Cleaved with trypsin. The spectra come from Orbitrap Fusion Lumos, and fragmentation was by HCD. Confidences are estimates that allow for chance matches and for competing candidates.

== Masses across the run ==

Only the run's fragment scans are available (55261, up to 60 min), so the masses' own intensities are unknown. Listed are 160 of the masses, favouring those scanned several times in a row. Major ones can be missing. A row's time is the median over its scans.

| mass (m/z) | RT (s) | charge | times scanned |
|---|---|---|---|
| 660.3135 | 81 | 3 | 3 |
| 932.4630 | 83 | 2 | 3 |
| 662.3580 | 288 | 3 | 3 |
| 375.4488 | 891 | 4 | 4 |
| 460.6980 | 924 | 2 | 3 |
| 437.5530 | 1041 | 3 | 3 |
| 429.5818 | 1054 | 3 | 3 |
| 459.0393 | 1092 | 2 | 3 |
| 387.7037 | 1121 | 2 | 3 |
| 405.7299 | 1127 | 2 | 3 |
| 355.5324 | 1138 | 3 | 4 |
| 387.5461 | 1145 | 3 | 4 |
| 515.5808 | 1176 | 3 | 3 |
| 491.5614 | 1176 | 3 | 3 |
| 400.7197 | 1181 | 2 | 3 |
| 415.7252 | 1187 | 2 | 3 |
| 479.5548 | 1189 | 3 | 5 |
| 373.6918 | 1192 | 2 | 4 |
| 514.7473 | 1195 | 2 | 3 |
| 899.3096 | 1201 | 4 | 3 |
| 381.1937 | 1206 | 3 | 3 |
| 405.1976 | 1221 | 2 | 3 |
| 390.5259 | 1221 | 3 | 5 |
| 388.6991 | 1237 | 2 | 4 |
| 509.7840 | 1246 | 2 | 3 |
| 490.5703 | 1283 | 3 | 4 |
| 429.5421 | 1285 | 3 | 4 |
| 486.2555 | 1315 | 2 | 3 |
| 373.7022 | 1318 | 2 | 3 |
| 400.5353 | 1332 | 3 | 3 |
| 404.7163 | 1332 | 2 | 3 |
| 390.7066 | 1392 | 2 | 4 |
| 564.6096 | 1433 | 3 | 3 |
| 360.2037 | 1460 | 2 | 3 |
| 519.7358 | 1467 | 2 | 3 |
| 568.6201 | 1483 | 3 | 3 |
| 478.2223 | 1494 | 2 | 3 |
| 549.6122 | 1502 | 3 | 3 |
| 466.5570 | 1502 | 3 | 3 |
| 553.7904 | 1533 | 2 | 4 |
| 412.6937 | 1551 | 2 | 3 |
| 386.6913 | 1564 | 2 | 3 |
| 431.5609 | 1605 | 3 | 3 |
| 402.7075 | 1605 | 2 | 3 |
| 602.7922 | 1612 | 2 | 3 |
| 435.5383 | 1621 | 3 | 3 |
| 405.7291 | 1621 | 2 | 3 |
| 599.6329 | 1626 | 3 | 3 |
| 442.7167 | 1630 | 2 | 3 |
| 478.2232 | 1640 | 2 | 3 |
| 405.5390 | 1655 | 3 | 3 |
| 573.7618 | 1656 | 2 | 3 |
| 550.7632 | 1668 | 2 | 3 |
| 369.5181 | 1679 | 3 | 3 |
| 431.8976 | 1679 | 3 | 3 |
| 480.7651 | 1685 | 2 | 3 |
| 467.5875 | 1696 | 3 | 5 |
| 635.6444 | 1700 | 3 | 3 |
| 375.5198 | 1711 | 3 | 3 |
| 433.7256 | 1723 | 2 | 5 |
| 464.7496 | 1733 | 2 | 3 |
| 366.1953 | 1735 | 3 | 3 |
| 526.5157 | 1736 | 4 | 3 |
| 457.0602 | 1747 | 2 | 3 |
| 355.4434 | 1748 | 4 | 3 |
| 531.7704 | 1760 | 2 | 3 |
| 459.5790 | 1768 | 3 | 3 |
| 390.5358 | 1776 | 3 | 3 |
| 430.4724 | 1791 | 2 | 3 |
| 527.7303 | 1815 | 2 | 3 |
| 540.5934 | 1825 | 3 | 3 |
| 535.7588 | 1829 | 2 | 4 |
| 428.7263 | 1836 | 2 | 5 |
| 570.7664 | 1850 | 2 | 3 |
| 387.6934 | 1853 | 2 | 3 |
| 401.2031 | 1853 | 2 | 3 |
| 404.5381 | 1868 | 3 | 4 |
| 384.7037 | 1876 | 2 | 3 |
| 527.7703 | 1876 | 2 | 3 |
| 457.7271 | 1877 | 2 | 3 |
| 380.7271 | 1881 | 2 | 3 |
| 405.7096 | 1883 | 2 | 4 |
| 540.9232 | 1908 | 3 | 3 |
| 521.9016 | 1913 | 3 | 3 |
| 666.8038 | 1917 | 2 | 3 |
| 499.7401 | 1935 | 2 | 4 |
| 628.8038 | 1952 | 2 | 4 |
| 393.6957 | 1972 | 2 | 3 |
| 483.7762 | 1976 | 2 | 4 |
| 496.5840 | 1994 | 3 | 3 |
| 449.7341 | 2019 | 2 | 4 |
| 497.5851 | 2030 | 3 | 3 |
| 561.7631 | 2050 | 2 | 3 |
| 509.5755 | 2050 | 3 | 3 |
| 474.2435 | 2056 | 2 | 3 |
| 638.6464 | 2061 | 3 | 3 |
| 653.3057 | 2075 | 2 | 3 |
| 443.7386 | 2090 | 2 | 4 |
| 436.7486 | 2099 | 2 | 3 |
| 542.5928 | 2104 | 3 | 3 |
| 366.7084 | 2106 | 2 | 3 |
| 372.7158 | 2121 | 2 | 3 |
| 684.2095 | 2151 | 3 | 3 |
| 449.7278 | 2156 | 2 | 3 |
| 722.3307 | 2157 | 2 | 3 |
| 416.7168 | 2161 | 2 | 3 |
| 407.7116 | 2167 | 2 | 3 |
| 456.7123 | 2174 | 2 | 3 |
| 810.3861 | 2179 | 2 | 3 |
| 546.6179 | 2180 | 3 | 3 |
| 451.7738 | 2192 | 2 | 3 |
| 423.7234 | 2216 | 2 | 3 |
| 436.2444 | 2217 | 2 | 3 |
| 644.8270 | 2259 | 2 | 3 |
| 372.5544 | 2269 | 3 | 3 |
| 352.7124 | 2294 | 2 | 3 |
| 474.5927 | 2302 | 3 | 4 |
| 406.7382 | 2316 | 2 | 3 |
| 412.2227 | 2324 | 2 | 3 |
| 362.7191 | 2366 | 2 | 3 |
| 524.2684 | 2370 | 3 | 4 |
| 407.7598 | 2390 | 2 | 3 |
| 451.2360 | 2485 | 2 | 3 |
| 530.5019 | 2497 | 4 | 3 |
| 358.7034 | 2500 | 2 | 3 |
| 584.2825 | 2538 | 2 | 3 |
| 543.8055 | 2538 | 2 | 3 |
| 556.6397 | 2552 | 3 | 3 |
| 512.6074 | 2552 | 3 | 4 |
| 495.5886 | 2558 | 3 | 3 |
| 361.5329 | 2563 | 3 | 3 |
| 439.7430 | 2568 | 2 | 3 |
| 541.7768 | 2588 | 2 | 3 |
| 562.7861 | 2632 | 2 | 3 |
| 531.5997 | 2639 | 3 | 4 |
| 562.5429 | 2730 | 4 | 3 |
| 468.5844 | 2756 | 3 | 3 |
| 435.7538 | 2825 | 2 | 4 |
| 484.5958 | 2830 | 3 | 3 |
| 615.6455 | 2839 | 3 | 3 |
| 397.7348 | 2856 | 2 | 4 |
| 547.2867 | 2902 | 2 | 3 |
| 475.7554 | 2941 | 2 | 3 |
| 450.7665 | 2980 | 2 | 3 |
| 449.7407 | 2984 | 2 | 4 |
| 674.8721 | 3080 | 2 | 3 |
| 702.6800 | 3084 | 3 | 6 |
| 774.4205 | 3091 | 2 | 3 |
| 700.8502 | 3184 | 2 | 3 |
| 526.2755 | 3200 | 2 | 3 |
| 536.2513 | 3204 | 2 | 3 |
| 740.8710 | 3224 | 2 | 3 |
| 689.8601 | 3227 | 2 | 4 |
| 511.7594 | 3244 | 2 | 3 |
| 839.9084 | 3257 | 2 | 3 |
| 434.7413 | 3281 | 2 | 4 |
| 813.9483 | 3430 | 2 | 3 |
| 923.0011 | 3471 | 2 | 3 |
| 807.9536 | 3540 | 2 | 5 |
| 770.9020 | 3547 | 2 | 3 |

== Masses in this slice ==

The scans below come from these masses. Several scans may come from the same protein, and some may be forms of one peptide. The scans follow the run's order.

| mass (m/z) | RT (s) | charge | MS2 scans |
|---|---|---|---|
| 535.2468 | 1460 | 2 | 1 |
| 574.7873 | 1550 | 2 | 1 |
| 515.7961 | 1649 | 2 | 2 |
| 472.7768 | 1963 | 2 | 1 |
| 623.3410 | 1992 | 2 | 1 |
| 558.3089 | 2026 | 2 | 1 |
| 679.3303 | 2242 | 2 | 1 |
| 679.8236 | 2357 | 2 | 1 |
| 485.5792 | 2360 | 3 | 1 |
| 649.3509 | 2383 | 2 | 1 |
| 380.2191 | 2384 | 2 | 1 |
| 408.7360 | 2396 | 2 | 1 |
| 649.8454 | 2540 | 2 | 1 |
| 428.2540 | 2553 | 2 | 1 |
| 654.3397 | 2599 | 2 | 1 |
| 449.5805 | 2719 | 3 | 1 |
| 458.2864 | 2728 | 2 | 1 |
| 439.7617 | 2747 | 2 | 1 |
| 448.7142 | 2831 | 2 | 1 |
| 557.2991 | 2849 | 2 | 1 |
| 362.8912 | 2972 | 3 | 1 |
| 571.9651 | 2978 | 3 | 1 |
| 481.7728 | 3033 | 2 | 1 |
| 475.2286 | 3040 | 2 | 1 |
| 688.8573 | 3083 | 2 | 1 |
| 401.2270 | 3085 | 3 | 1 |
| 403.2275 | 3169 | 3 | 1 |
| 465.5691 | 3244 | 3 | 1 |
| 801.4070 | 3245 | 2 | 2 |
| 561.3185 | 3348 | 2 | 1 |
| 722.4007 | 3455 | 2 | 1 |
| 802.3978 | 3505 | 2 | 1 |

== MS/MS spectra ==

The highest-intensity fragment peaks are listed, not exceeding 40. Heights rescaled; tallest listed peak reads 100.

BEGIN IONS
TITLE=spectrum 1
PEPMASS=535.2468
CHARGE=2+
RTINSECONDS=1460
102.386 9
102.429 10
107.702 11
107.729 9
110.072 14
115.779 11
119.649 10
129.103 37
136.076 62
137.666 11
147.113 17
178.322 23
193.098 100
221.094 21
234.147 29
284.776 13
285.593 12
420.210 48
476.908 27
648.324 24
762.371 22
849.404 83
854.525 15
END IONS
Ions assigned:
129.103,y1-H2O
136.076,imm Y
147.113,y1
193.098,a2
221.094,b2
234.147,y2
420.210,y4
648.324,y6
762.371,y7
849.404,y8
Best hit: GYSNLDGESK
Certainty: 99%

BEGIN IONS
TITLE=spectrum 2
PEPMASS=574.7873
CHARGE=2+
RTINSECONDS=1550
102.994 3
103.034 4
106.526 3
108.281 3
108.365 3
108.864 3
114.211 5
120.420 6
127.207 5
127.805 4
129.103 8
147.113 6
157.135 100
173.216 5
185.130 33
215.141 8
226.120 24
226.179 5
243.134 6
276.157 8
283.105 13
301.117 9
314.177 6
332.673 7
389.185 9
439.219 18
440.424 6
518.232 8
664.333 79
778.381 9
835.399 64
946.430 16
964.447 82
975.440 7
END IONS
Ions assigned:
129.103,y1-H2O
147.113,y1
157.135,a2
185.130,b2
215.141,internal-LE-CO
226.120,internal-PQ
243.134,internal-LE
276.157,y2
283.105,internal-EGN-H2O
301.117,internal-EGN
314.177,b3
332.673,y5 2+
389.185,internal-PQY
439.219,y3
518.232,internal-PQYE
664.333,y5
778.381,y6
835.399,y7
946.430,y8-H2O
964.447,y8
Best hit: ALEGNPQYEK
Certainty: 99%

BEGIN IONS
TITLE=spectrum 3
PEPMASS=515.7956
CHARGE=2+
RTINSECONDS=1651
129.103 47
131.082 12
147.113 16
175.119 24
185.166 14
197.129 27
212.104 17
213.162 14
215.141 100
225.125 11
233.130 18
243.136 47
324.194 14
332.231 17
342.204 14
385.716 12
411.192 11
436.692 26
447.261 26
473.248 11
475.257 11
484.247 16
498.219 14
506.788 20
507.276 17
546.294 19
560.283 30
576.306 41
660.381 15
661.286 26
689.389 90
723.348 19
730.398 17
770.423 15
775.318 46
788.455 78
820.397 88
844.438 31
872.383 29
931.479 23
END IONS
Ions assigned:
129.103,y1-H2O
147.113,y1
185.166,internal-LV-CO
213.162,internal-LV
215.141,a2
225.125,b2-H2O
243.136,b2
324.194,b3-H2O
332.231,y3
342.204,b3
447.261,y4
506.788,prec-H2O 2+
507.276,prec-NH3 2+
576.306,y5
689.389,y6
788.455,y7
Best hit: ELVLEDGKK
Certainty: 99%

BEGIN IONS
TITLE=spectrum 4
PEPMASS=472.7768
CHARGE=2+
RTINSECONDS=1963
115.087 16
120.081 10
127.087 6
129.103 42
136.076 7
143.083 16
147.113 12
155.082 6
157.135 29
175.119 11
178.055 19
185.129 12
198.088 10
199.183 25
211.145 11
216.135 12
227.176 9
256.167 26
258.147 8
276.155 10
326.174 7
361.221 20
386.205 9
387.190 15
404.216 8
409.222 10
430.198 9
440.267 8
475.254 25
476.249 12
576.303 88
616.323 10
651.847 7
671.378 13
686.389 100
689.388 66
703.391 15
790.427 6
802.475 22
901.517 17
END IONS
Ions assigned:
115.087,a2
129.103,y1-H2O
143.083,b2
147.113,y1
157.135,internal-AL-CO
185.129,internal-AL
199.183,internal-LL-CO
227.176,internal-LL
256.167,b3
258.147,y2-H2O
276.155,y2
386.205,y3-H2O
387.190,y3-NH3
404.216,y3
430.198,internal-TAQE
475.254,y4
576.303,y5
671.378,y6-H2O
689.388,y6
802.475,y7
Best hit: AALLTAQEK
Certainty: 99%

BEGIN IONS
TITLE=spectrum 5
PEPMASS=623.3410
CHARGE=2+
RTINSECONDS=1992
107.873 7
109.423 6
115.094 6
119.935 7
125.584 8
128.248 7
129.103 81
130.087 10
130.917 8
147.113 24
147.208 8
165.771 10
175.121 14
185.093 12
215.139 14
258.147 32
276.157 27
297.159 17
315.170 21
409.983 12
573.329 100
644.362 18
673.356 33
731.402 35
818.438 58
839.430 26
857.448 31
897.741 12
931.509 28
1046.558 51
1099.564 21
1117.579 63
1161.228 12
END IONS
Ions assigned:
129.103,y1-H2O
130.087,y1-NH3
147.113,y1
185.093,internal-PS
258.147,y2-H2O
276.157,y2
297.159,b3-H2O
315.170,b3
573.329,y5
644.362,y6
673.356,b7
731.402,y7
818.438,y8
839.430,b9-H2O
857.448,b9
931.509,y9
1046.558,y10
1099.564,b11
1117.579,y11
Best hit: KADLSSAPSIEK
Certainty: 99%

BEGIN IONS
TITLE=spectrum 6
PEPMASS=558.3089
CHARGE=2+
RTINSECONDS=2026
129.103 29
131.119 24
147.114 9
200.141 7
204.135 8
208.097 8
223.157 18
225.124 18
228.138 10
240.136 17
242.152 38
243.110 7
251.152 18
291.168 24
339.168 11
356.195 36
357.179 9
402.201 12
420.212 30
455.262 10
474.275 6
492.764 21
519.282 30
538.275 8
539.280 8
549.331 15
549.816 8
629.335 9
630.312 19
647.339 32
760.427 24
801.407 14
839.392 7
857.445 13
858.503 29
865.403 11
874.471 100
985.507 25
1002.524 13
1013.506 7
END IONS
Ions assigned:
129.103,y1-H2O
147.114,y1
200.141,internal-NI-CO
204.135,y2
225.124,b2-NH3
228.138,internal-NI
242.152,b2
243.110,internal-QN
291.168,y3
339.168,b3-NH3
356.195,b3
357.179,internal-QVE
402.201,y4-H2O
420.212,y4
455.262,internal-NIQV
492.764,y9-H2O 2+
519.282,y5
629.335,y6-H2O
630.312,y6-NH3
647.339,y6
760.427,y7
857.445,y8-NH3
874.471,y8
985.507,y9-NH3
1002.524,y9
Best hit: IQNIQVESGK
Certainty: 99%

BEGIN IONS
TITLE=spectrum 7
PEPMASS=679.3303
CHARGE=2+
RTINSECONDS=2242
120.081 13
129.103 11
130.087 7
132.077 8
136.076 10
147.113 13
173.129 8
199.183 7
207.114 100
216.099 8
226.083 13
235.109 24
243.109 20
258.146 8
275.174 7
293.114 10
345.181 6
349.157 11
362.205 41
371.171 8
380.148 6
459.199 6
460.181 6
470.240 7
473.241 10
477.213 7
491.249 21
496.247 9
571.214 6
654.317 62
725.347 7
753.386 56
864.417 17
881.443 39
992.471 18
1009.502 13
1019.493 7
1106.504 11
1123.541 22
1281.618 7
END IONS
Ions assigned:
120.081,imm F
129.103,y1-H2O
130.087,y1-NH3
136.076,imm Y
147.113,y1
207.114,a2
216.099,internal-SQ
235.109,b2
243.109,internal-NQ
258.146,y2-NH3
275.174,y2
293.114,internal-YE
345.181,y3-NH3
349.157,b3
362.205,y3
371.171,internal-NQQ
380.148,internal-YES
459.199,b4-H2O
460.181,b4-NH3
470.240,internal-NQQV
473.241,y4-H2O
477.213,b4
491.249,y4
496.247,y8-H2O 2+
654.317,y5
753.386,y6
864.417,y7-NH3
881.443,y7
992.471,y8-NH3
1009.502,y8
1106.504,y9-NH3
1123.541,y9
Best hit: SFNQQVYESQK
Certainty: 99%

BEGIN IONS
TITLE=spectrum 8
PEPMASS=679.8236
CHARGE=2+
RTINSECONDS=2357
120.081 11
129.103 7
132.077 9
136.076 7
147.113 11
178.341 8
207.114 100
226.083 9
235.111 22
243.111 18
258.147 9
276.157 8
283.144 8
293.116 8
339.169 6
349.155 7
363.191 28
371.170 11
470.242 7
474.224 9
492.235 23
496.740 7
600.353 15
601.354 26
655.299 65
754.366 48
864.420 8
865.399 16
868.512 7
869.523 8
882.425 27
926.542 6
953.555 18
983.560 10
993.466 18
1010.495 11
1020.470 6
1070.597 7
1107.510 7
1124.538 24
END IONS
Against scan 7, the neutral mass is about 0.99 Da heavier. Shared peaks include scan 7's b2, b3 and y1. Moved by the same mass: scan 7's y2 to 276.157, y3 to 363.191, y4 to 492.235, y5 to 655.299, y6 to 754.366.
Ions assigned:
120.081,imm F
129.103,y1-H2O
136.076,imm Y
147.113,y1
207.114,a2
235.111,b2
243.111,internal-NQ
258.147,y2-H2O
276.157,y2
293.116,internal-YE
349.155,b3
363.191,y3
371.170,internal-NQQ
470.242,internal-NQQV
474.224,y4-H2O
492.235,y4
496.740,y8-H2O 2+
655.299,y5
754.366,y6
864.420,y7-H2O
865.399,y7-NH3
882.425,y7
993.466,y8-NH3
1010.495,y8
1107.510,y9-NH3
1124.538,y9
Best hit: SFNQQVYESQ[Deamidated]K
Certainty: 99%

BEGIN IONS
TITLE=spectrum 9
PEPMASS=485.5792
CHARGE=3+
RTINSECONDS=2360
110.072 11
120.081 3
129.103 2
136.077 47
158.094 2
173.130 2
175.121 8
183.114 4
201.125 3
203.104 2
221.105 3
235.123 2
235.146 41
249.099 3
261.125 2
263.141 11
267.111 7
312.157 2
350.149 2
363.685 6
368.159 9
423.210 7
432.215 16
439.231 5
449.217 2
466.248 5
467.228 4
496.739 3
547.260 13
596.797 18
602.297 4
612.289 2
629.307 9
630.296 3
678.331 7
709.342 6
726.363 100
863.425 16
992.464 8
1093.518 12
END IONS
Ions assigned:
110.072,imm H
136.077,imm Y
158.094,y1-NH3
173.130,internal-VT-CO
175.121,y1
183.114,internal-VT-H2O
201.125,internal-VT
235.123,internal-HP
235.146,a2
249.099,internal-EH-H2O
261.125,internal-PY
263.141,b2
267.111,internal-EH
350.149,internal-TEH-H2O
363.685,y5 2+
368.159,internal-TEH
432.215,y6 2+
449.217,y3-NH3
466.248,y3
467.228,internal-VTEH
496.739,y7 2+
547.260,y8 2+
596.797,y9 2+
612.289,y4-NH3
629.307,y4
678.331,y10 2+
709.342,y5-NH3
726.363,y5
863.425,y6
992.464,y7
1093.518,y8
Best hit: VYVTEHPYYQR
Certainty: 99%

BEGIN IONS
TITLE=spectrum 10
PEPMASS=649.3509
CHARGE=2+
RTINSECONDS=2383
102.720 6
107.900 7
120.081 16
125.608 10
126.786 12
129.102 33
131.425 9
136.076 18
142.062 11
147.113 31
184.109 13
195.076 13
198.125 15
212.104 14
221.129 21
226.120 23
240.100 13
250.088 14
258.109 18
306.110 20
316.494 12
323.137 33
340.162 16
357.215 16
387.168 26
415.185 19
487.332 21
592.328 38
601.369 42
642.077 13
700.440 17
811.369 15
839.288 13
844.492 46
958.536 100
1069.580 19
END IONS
Ions assigned:
129.102,y1-H2O
147.113,y1
184.109,a2
195.076,b2-NH3
198.125,internal-PQ-CO
212.104,b2
226.120,internal-PQ
323.137,b3-NH3
340.162,b3
357.215,y3-NH3
487.332,y4
592.328,y11 2+
601.369,y5
700.440,y6
811.369,b8
844.492,y8
958.536,y9
1069.580,y10-NH3
Best hit: NPQNGSVNLQVK
Certainty: 99%

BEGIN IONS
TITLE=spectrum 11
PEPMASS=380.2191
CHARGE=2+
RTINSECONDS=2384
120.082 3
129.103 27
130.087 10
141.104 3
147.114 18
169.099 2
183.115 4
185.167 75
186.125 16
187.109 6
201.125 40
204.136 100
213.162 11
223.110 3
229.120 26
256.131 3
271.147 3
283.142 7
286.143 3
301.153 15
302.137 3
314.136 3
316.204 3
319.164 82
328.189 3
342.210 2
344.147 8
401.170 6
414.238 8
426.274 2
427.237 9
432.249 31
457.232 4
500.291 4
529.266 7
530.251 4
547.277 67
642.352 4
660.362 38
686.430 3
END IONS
Ions assigned:
129.103,y1-H2O
130.087,y1-NH3
147.114,y1
185.167,a2
186.125,y2-H2O
187.109,y2-NH3
201.125,internal-LD-CO
204.136,y2
213.162,b2
229.120,internal-LD
286.143,internal-IDG
301.153,y3-H2O
302.137,y3-NH3
319.164,y3
328.189,b3
344.147,internal-DID
401.170,internal-DIDG
414.238,y4-H2O
432.249,y4
457.232,internal-LDID
529.266,y5-H2O
530.251,y5-NH3
547.277,y5
642.352,y6-H2O
660.362,y6
Best hit: VLDIDGK
Certainty: 99%

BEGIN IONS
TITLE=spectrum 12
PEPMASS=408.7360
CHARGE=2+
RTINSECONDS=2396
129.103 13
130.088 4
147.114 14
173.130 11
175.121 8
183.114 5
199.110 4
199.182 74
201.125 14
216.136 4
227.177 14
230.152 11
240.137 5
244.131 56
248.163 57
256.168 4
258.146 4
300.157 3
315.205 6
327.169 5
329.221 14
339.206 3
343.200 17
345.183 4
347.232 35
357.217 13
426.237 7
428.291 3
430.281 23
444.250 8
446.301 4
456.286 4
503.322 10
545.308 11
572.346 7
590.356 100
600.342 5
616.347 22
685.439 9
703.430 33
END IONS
Ions assigned:
173.130,a2
175.121,y1
183.114,b2-H2O
201.125,b2
430.281,y4
545.308,y5
616.347,y6
Best hit: LSADALAR
Certainty: 90%

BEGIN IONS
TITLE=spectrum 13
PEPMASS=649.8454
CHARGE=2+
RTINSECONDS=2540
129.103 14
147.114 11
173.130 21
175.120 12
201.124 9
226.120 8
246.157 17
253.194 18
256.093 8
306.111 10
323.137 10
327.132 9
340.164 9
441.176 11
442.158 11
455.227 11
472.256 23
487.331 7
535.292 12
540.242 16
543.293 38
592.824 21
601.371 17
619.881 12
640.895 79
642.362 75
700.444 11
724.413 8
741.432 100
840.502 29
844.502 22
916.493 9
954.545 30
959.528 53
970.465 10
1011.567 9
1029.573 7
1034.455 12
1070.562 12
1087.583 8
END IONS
Compared with scan 10, this peptide measures about 0.99 Da heavier. Recurring here: that scan's b3, y1, y4, y5, y6 and y8. Shifted by that mass, divided by the ion's charge: that scan's y9 to 959.528, y11 2+ to 592.824.
Ions assigned:
129.103,y1-H2O
147.114,y1
323.137,b3-NH3
340.164,b3
487.331,y4
535.292,y10-H2O 2+
592.824,y11 2+
601.371,y5
700.444,y6
844.502,y8
959.528,y9
1070.562,y10-NH3
1087.583,y10
Best hit: NPQN[Deamidated]GSVNLQVK
Certainty: 99%

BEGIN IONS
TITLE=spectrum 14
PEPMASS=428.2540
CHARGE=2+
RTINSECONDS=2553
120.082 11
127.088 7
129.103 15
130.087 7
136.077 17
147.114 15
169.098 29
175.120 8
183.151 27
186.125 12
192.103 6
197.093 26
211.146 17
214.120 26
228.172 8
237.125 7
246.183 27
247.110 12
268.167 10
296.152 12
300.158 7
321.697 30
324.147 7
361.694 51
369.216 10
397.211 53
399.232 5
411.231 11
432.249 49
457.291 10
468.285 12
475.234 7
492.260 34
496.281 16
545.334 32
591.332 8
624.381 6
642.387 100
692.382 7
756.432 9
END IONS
Ions assigned:
129.103,y1-H2O
130.087,y1-NH3
147.114,y1
183.151,internal-PL-CO
186.125,a2
197.093,b2-NH3
211.146,internal-PL
214.120,b2
228.172,y2-H2O
246.183,y2
268.167,internal-PLG
300.158,internal-LGE
321.697,y6 2+
397.211,internal-PLGE
432.249,y4
496.281,internal-PLGEV
545.334,y5
624.381,y6-H2O
642.387,y6
756.432,y7
Best hit: VNPLGEVK
Certainty: 99%

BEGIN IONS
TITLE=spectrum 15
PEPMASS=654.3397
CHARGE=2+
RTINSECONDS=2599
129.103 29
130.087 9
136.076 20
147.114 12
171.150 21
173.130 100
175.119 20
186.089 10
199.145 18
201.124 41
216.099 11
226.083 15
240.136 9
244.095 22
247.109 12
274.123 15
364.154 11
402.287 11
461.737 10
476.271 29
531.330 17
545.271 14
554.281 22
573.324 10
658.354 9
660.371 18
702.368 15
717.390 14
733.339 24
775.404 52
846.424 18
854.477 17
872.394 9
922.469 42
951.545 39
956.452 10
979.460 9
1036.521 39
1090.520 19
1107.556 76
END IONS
Ions assigned:
129.103,y1-H2O
130.087,y1-NH3
147.114,y1
173.130,a2
186.089,internal-AN
201.124,b2
402.287,y3
461.737,y7 2+
531.330,y4
545.271,y9-H2O 2+
554.281,y9 2+
660.371,y5
775.404,y6
922.469,y7
1036.521,y8
1090.520,y9-NH3
1107.556,y9
Best hit: SIANFDEEVRK
Certainty: 99%

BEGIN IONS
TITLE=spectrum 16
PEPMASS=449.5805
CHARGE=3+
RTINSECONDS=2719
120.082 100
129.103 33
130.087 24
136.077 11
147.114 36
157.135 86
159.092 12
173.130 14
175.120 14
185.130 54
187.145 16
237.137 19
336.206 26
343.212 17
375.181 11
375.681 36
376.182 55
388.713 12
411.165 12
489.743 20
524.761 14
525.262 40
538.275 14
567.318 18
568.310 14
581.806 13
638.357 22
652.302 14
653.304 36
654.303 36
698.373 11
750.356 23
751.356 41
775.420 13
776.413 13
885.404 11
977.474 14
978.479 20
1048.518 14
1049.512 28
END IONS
Ions assigned:
129.103,y1-H2O
130.087,y1-NH3
136.077,imm Y
147.114,y1
157.135,a2
185.130,b2
411.165,internal-ASDH
524.761,y10 2+
525.262,y10 2+ M+1
567.318,y5
638.357,y6
775.420,y7
977.474,y9
978.479,y9 M+1
1048.518,y10
Best hit: IAIASDHAGYSLK at M+1
Certainty: 99%

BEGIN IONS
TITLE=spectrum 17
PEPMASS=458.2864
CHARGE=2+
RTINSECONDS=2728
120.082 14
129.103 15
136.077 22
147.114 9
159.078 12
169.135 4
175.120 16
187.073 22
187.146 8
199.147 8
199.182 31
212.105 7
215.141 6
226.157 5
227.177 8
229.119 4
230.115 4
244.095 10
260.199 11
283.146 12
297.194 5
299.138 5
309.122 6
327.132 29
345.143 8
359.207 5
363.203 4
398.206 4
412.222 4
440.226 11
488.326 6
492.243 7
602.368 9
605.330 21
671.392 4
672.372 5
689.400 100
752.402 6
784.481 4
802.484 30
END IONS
Ions assigned:
175.120,y1
187.146,internal-TL-CO
199.182,a2
215.141,internal-TL
227.177,b2
488.326,y4
602.368,y5
671.392,y6-H2O
672.372,y6-NH3
689.400,y6
784.481,y7-H2O
802.484,y7
Best hit: ILSNTLVR
Certainty: 99%

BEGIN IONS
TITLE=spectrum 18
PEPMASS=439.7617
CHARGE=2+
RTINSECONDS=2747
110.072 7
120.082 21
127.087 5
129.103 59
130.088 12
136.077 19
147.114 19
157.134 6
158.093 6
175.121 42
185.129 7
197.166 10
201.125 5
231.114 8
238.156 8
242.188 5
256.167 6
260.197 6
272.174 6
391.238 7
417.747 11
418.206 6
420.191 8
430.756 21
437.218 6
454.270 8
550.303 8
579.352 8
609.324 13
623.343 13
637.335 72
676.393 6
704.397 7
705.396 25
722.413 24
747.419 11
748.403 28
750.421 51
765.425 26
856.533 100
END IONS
Ions assigned:
120.082,imm F
158.093,y1-NH3
175.121,y1
242.188,b2
420.191,y3-NH3
430.756,prec-H2O 2+
437.218,y3
550.303,y4
637.335,y5
704.397,b6
750.421,y6
Best hit: KLSLFDR
Certainty: 95%

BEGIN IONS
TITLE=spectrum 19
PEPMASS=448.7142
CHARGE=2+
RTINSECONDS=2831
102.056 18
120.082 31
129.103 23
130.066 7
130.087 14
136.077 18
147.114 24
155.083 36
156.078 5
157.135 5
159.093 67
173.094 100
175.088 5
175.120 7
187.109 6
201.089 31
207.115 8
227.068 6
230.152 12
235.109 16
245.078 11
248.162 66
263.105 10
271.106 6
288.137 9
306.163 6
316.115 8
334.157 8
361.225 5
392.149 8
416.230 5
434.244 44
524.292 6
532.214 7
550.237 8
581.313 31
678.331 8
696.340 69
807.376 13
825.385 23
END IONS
Ions assigned:
102.056,imm E
120.082,imm F
129.103,y1-H2O
130.087,y1-NH3
147.114,y1
159.093,imm W
173.094,a2
201.089,b2
227.068,internal-ED-H2O
230.152,y2-H2O
235.109,internal-DF-CO
245.078,internal-ED
248.162,y2
263.105,internal-DF
288.137,internal-WT
306.163,internal-FW-CO
316.115,b3
334.157,internal-FW
392.149,internal-EDF
416.230,y3-H2O
434.244,y3
550.237,internal-DFWT
581.313,y4
678.331,y5-H2O
696.340,y5
807.376,y6-H2O
825.385,y6
Best hit: AEDFWTK
Certainty: 99%

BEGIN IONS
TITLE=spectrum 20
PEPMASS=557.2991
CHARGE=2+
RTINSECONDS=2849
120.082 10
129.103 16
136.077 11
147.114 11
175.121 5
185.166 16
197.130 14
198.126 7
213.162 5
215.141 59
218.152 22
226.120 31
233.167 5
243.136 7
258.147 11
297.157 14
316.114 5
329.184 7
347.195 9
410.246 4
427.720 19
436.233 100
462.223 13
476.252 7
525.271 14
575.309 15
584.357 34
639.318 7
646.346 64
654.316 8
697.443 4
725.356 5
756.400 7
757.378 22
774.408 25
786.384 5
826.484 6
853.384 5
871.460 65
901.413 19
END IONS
Ions assigned:
129.103,y1-H2O
147.114,y1
198.126,internal-PQ-CO
215.141,a2
218.152,y2
226.120,internal-PQ
243.136,b2
297.157,internal-PQA
316.114,internal-DEA
329.184,y3-H2O
347.195,y3
410.246,internal-LPQA
427.720,y8-NH3 2+
436.233,y8 2+
462.223,y4
525.271,internal-PQALD
575.309,y5
646.346,y6
654.316,internal-PQALDE
756.400,y7-H2O
757.378,y7-NH3
774.408,y7
871.460,y8
Best hit: ELPQALDEAK
Certainty: 99%

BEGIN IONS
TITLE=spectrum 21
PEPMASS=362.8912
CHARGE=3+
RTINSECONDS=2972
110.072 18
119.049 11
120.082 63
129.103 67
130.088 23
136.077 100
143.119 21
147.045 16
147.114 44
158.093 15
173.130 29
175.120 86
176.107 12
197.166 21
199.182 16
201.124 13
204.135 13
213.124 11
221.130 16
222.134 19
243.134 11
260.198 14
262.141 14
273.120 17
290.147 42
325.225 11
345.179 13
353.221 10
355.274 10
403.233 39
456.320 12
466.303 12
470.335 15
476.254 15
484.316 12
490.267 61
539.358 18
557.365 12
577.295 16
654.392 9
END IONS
Ions assigned:
158.093,y1-NH3
175.120,y1
273.120,y2-NH3
290.147,y2
355.274,b3
403.233,y3
456.320,a4
466.303,b4-H2O
484.316,b4
490.267,y4
Best hit: KIIELSIDR
Certainty: 99%

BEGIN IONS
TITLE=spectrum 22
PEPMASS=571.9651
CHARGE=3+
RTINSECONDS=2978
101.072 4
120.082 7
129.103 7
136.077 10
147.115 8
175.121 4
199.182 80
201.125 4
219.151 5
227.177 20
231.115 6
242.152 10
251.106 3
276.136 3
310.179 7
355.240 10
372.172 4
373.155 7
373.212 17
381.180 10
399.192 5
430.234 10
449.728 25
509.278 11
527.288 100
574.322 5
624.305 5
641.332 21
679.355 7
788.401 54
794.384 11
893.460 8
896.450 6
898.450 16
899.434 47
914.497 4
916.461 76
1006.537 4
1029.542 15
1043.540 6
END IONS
Ions assigned:
136.077,imm Y
175.121,y1
679.355,y6
794.384,y7
893.460,y8
1006.537,y9
Best hit: TGLNNAHLVN[Deamidated]GGNIYR
Certainty: 75%
Lower-ranked matches: something unlisted - 25%

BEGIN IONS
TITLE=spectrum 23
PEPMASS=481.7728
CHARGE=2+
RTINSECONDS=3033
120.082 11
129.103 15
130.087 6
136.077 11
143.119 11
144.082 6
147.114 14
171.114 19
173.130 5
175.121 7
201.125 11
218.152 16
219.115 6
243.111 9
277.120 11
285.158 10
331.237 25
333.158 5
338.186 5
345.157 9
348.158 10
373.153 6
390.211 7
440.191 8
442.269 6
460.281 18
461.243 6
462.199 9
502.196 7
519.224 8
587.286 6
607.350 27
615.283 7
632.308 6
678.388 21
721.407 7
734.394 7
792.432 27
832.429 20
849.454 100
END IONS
Ions assigned:
120.082,imm F
129.103,y1-H2O
130.087,y1-NH3
143.119,a2
147.114,y1
171.114,b2
201.125,y2-NH3
218.152,y2
219.115,internal-AF
243.111,internal-GNA
277.120,internal-FE
285.158,b3
331.237,y3
333.158,internal-NAF
338.186,b4-H2O
348.158,internal-AFE
442.269,y4-H2O
460.281,y4
461.243,internal-AFEL
462.199,internal-NAFE
607.350,y5
615.283,b6-NH3
632.308,b6
678.388,y6
792.432,y7
832.429,y8-NH3
849.454,y8
Best hit: IGNAFELAK
Certainty: 99%

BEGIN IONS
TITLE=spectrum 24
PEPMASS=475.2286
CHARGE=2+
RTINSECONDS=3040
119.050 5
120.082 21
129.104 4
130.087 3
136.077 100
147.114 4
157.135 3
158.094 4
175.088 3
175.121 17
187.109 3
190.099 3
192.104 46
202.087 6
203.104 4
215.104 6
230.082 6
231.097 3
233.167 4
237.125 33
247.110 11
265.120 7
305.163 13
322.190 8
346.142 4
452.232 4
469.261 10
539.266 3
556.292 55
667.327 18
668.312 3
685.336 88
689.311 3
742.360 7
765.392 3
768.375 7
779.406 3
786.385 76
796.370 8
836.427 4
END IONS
Ions assigned:
120.082,imm F
136.077,imm Y
158.094,y1-NH3
175.121,y1
203.104,internal-TE-CO
231.097,internal-TE
237.125,a2
247.110,b2-H2O
265.120,b2
305.163,y2-NH3
322.190,y2
452.232,y3-NH3
469.261,y3
539.266,y4-NH3
556.292,y4
667.327,y5-H2O
668.312,y5-NH3
685.336,y5
768.375,y6-H2O
786.385,y6
Best hit: YTESFFR
Certainty: 99%

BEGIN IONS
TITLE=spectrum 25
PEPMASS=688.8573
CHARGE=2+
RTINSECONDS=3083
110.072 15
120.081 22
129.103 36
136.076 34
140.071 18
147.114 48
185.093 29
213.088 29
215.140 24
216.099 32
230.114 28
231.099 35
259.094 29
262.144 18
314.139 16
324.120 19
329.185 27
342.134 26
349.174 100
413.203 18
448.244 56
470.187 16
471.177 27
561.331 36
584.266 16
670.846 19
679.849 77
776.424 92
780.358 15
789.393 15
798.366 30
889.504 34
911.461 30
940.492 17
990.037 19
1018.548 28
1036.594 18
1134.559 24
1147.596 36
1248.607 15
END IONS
Ions assigned:
129.103,y1-H2O
147.114,y1
213.088,b2-NH3
216.099,internal-SQ
230.114,b2
231.099,internal-TE
259.094,internal-EE
262.144,y2
329.185,internal-LSQ
342.134,b3-NH3
349.174,y3
448.244,y4
470.187,b4-H2O
471.177,b4-NH3
561.331,y5
584.266,b5-NH3
679.849,prec-H2O 2+
776.424,y7
798.366,b7-H2O
889.504,y8
911.461,b8-H2O
1018.548,y9
1147.596,y10
Best hit: QTEELSQIVSDK
Certainty: 99%

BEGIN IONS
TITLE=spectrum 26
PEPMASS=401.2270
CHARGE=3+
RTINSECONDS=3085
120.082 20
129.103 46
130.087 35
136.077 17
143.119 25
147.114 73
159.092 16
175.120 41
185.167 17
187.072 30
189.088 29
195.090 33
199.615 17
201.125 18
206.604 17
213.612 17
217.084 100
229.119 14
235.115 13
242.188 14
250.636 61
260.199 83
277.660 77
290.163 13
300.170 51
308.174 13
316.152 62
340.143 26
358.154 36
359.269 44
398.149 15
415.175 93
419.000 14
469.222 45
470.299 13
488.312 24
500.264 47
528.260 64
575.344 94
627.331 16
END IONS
Ions assigned:
129.103,y1-H2O
130.087,y1-NH3
136.077,imm Y
147.114,y1
189.088,internal-SE-CO
195.090,internal-HG
201.125,internal-EV-CO
217.084,internal-SE
229.119,internal-EV
242.188,y2-H2O
260.199,y2
308.174,internal-HGL
316.152,internal-VSE
340.143,b3-H2O
358.154,b3
359.269,y3
415.175,b4
470.299,y4-H2O
488.312,y4
500.264,a5
528.260,b5
575.344,y5
627.331,b6
Best hit: GYHGLVSEVLK
Certainty: 99%

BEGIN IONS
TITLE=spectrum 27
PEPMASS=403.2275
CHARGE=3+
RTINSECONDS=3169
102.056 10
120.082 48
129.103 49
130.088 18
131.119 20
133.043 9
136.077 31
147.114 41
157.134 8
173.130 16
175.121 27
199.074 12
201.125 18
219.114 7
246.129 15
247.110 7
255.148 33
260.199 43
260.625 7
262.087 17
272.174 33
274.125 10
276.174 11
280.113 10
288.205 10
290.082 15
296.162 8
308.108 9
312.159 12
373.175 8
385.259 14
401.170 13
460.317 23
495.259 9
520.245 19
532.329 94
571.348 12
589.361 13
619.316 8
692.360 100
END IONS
Ions assigned:
102.056,imm E
120.082,imm F
129.103,y1-H2O
130.088,y1-NH3
147.114,y1
260.199,y2
260.625,b4 2+
276.174,b2
373.175,internal-KED
460.317,y4
520.245,b4
571.348,y5-H2O
589.361,y5
619.316,b5
Best hit: FKEDVESILK
Certainty: 99%

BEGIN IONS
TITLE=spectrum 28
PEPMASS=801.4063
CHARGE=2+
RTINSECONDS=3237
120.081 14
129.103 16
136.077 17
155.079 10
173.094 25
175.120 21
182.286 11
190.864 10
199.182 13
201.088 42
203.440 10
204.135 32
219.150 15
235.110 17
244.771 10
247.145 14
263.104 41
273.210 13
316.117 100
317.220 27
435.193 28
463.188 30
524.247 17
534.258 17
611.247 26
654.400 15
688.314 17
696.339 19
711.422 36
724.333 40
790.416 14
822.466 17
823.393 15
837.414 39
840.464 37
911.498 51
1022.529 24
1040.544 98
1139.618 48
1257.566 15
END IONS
Ions assigned:
120.081,imm F
129.103,y1-H2O
173.094,a2
201.088,b2
204.135,y2
219.150,internal-FV-CO
235.110,internal-DF-CO
247.145,internal-FV
263.104,internal-DF
316.117,b3
317.220,y3
435.193,a4
463.188,b4
654.400,y6
711.422,y7
822.466,y8-H2O
840.464,y8
911.498,y9
1022.529,y10-H2O
1040.544,y10
1139.618,y11
Best hit: AEDFVEAEGSHIIGK
Certainty: 90%

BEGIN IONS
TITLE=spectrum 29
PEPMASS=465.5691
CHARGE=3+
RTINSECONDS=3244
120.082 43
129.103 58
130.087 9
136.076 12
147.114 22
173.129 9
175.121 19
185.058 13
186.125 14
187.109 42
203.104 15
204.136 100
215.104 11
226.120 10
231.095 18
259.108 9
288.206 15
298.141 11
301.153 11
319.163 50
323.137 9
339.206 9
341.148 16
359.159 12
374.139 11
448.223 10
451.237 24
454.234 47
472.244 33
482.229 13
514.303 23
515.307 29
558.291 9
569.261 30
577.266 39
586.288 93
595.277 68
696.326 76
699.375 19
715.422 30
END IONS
Ions assigned:
120.082,imm F
129.103,y1-H2O
130.087,y1-NH3
147.114,y1
186.125,y2-H2O
187.109,y2-NH3
204.136,y2
298.141,y5 2+
301.153,y3-H2O
319.163,y3
341.148,b3-H2O
359.159,b3
448.223,y4-H2O
454.234,b4-H2O
472.244,b4
558.291,a5
569.261,b5-NH3
577.266,y5-H2O
586.288,b5
595.277,y5
696.326,y6
699.375,b6
Best hit: DDKLNITEFDGK
Certainty: 99%

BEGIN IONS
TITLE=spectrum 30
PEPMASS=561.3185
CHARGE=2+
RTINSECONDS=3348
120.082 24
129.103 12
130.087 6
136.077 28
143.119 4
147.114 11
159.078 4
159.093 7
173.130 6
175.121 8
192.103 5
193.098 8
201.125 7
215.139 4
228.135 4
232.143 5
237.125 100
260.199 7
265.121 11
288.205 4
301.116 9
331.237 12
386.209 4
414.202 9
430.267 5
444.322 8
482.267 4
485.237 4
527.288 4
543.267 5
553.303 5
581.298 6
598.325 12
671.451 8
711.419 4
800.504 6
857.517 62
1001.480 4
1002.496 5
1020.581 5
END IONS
Ions assigned:
129.103,y1-H2O
130.087,y1-NH3
136.077,imm Y
147.114,y1
228.135,internal-NL
237.125,a2
260.199,y2
265.121,b2
301.116,internal-GEN
331.237,y3
414.202,internal-GENL
444.322,y4
671.451,y6
857.517,y8
1020.581,y9
Best hit: TYGENLLAIK
Certainty: 99%

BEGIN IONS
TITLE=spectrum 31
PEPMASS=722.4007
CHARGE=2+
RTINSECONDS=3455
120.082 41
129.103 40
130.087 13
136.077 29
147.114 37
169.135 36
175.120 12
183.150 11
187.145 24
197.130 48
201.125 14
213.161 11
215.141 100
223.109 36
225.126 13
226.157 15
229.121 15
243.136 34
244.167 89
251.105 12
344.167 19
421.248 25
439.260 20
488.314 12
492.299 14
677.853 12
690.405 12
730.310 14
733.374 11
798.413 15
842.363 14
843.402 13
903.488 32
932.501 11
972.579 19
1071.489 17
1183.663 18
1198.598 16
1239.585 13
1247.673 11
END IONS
Ions assigned:
129.103,y1-H2O
130.087,y1-NH3
147.114,y1
169.135,a2
197.130,b2
344.167,b3
488.314,y4
730.310,b6
843.402,b7
972.579,y8
1071.489,b9
1183.663,y10-CH4SO
1247.673,y10
Best hit: PVM[Oxidation]QEEIIDLIK
Certainty: 99%

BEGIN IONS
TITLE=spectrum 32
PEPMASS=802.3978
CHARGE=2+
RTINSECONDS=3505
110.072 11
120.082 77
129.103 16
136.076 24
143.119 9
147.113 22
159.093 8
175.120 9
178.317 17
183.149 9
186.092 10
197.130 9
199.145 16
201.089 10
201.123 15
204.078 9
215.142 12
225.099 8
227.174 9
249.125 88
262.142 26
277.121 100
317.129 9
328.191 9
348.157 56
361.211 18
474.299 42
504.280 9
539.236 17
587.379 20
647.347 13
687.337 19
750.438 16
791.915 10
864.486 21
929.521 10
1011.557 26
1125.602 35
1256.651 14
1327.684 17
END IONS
Ions assigned:
120.082,imm F
129.103,y1-H2O
136.076,imm Y
147.113,y1
201.089,internal-EA
249.125,a2
262.142,y2
277.121,b2
317.129,internal-AMN
328.191,internal-LVD
348.157,b3
361.211,y3
474.299,y4
587.379,y5
750.438,y6
864.486,y7
1011.557,y8
1125.602,y9
1256.651,y10
1327.684,y11
Best hit: FEAMNFNYILVDK
Certainty: 99%

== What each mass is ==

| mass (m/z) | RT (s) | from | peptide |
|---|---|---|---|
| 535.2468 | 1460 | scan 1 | GYSNLDGESK |
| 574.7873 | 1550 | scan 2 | ALEGNPQYEK |
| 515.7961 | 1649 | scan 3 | ELVLEDGKK |
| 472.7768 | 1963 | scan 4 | AALLTAQEK |
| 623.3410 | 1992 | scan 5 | KADLSSAPSIEK |
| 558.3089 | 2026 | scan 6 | IQNIQVESGK |
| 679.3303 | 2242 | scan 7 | SFNQQVYESQK |
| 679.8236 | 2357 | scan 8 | SFNQQVYESQ[Deamidated]K |
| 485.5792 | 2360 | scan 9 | VYVTEHPYYQR |
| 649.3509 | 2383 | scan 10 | NPQNGSVNLQVK |
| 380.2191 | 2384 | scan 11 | VLDIDGK |
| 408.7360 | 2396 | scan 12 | LSADALAR |
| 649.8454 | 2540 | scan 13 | NPQN[Deamidated]GSVNLQVK |
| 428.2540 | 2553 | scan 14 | VNPLGEVK |
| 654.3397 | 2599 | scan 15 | SIANFDEEVRK |
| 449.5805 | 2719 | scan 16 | IAIASDHAGYSLK at M+1 |
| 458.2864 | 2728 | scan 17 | ILSNTLVR |
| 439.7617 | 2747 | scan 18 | KLSLFDR |
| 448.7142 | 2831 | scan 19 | AEDFWTK |
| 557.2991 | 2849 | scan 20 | ELPQALDEAK |
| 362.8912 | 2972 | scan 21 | KIIELSIDR |
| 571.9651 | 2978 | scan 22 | TGLNNAHLVN[Deamidated]GGNIYR (uncertain) |
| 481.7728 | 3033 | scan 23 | IGNAFELAK |
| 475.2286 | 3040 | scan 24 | YTESFFR |
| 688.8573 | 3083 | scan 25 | QTEELSQIVSDK |
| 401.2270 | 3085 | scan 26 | GYHGLVSEVLK |
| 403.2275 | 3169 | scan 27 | FKEDVESILK |
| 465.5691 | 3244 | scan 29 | DDKLNITEFDGK |
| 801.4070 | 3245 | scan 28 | AEDFVEAEGSHIIGK |
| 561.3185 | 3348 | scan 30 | TYGENLLAIK |
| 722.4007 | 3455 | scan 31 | PVM[Oxidation]QEEIIDLIK |
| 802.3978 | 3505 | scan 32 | FEAMNFNYILVDK |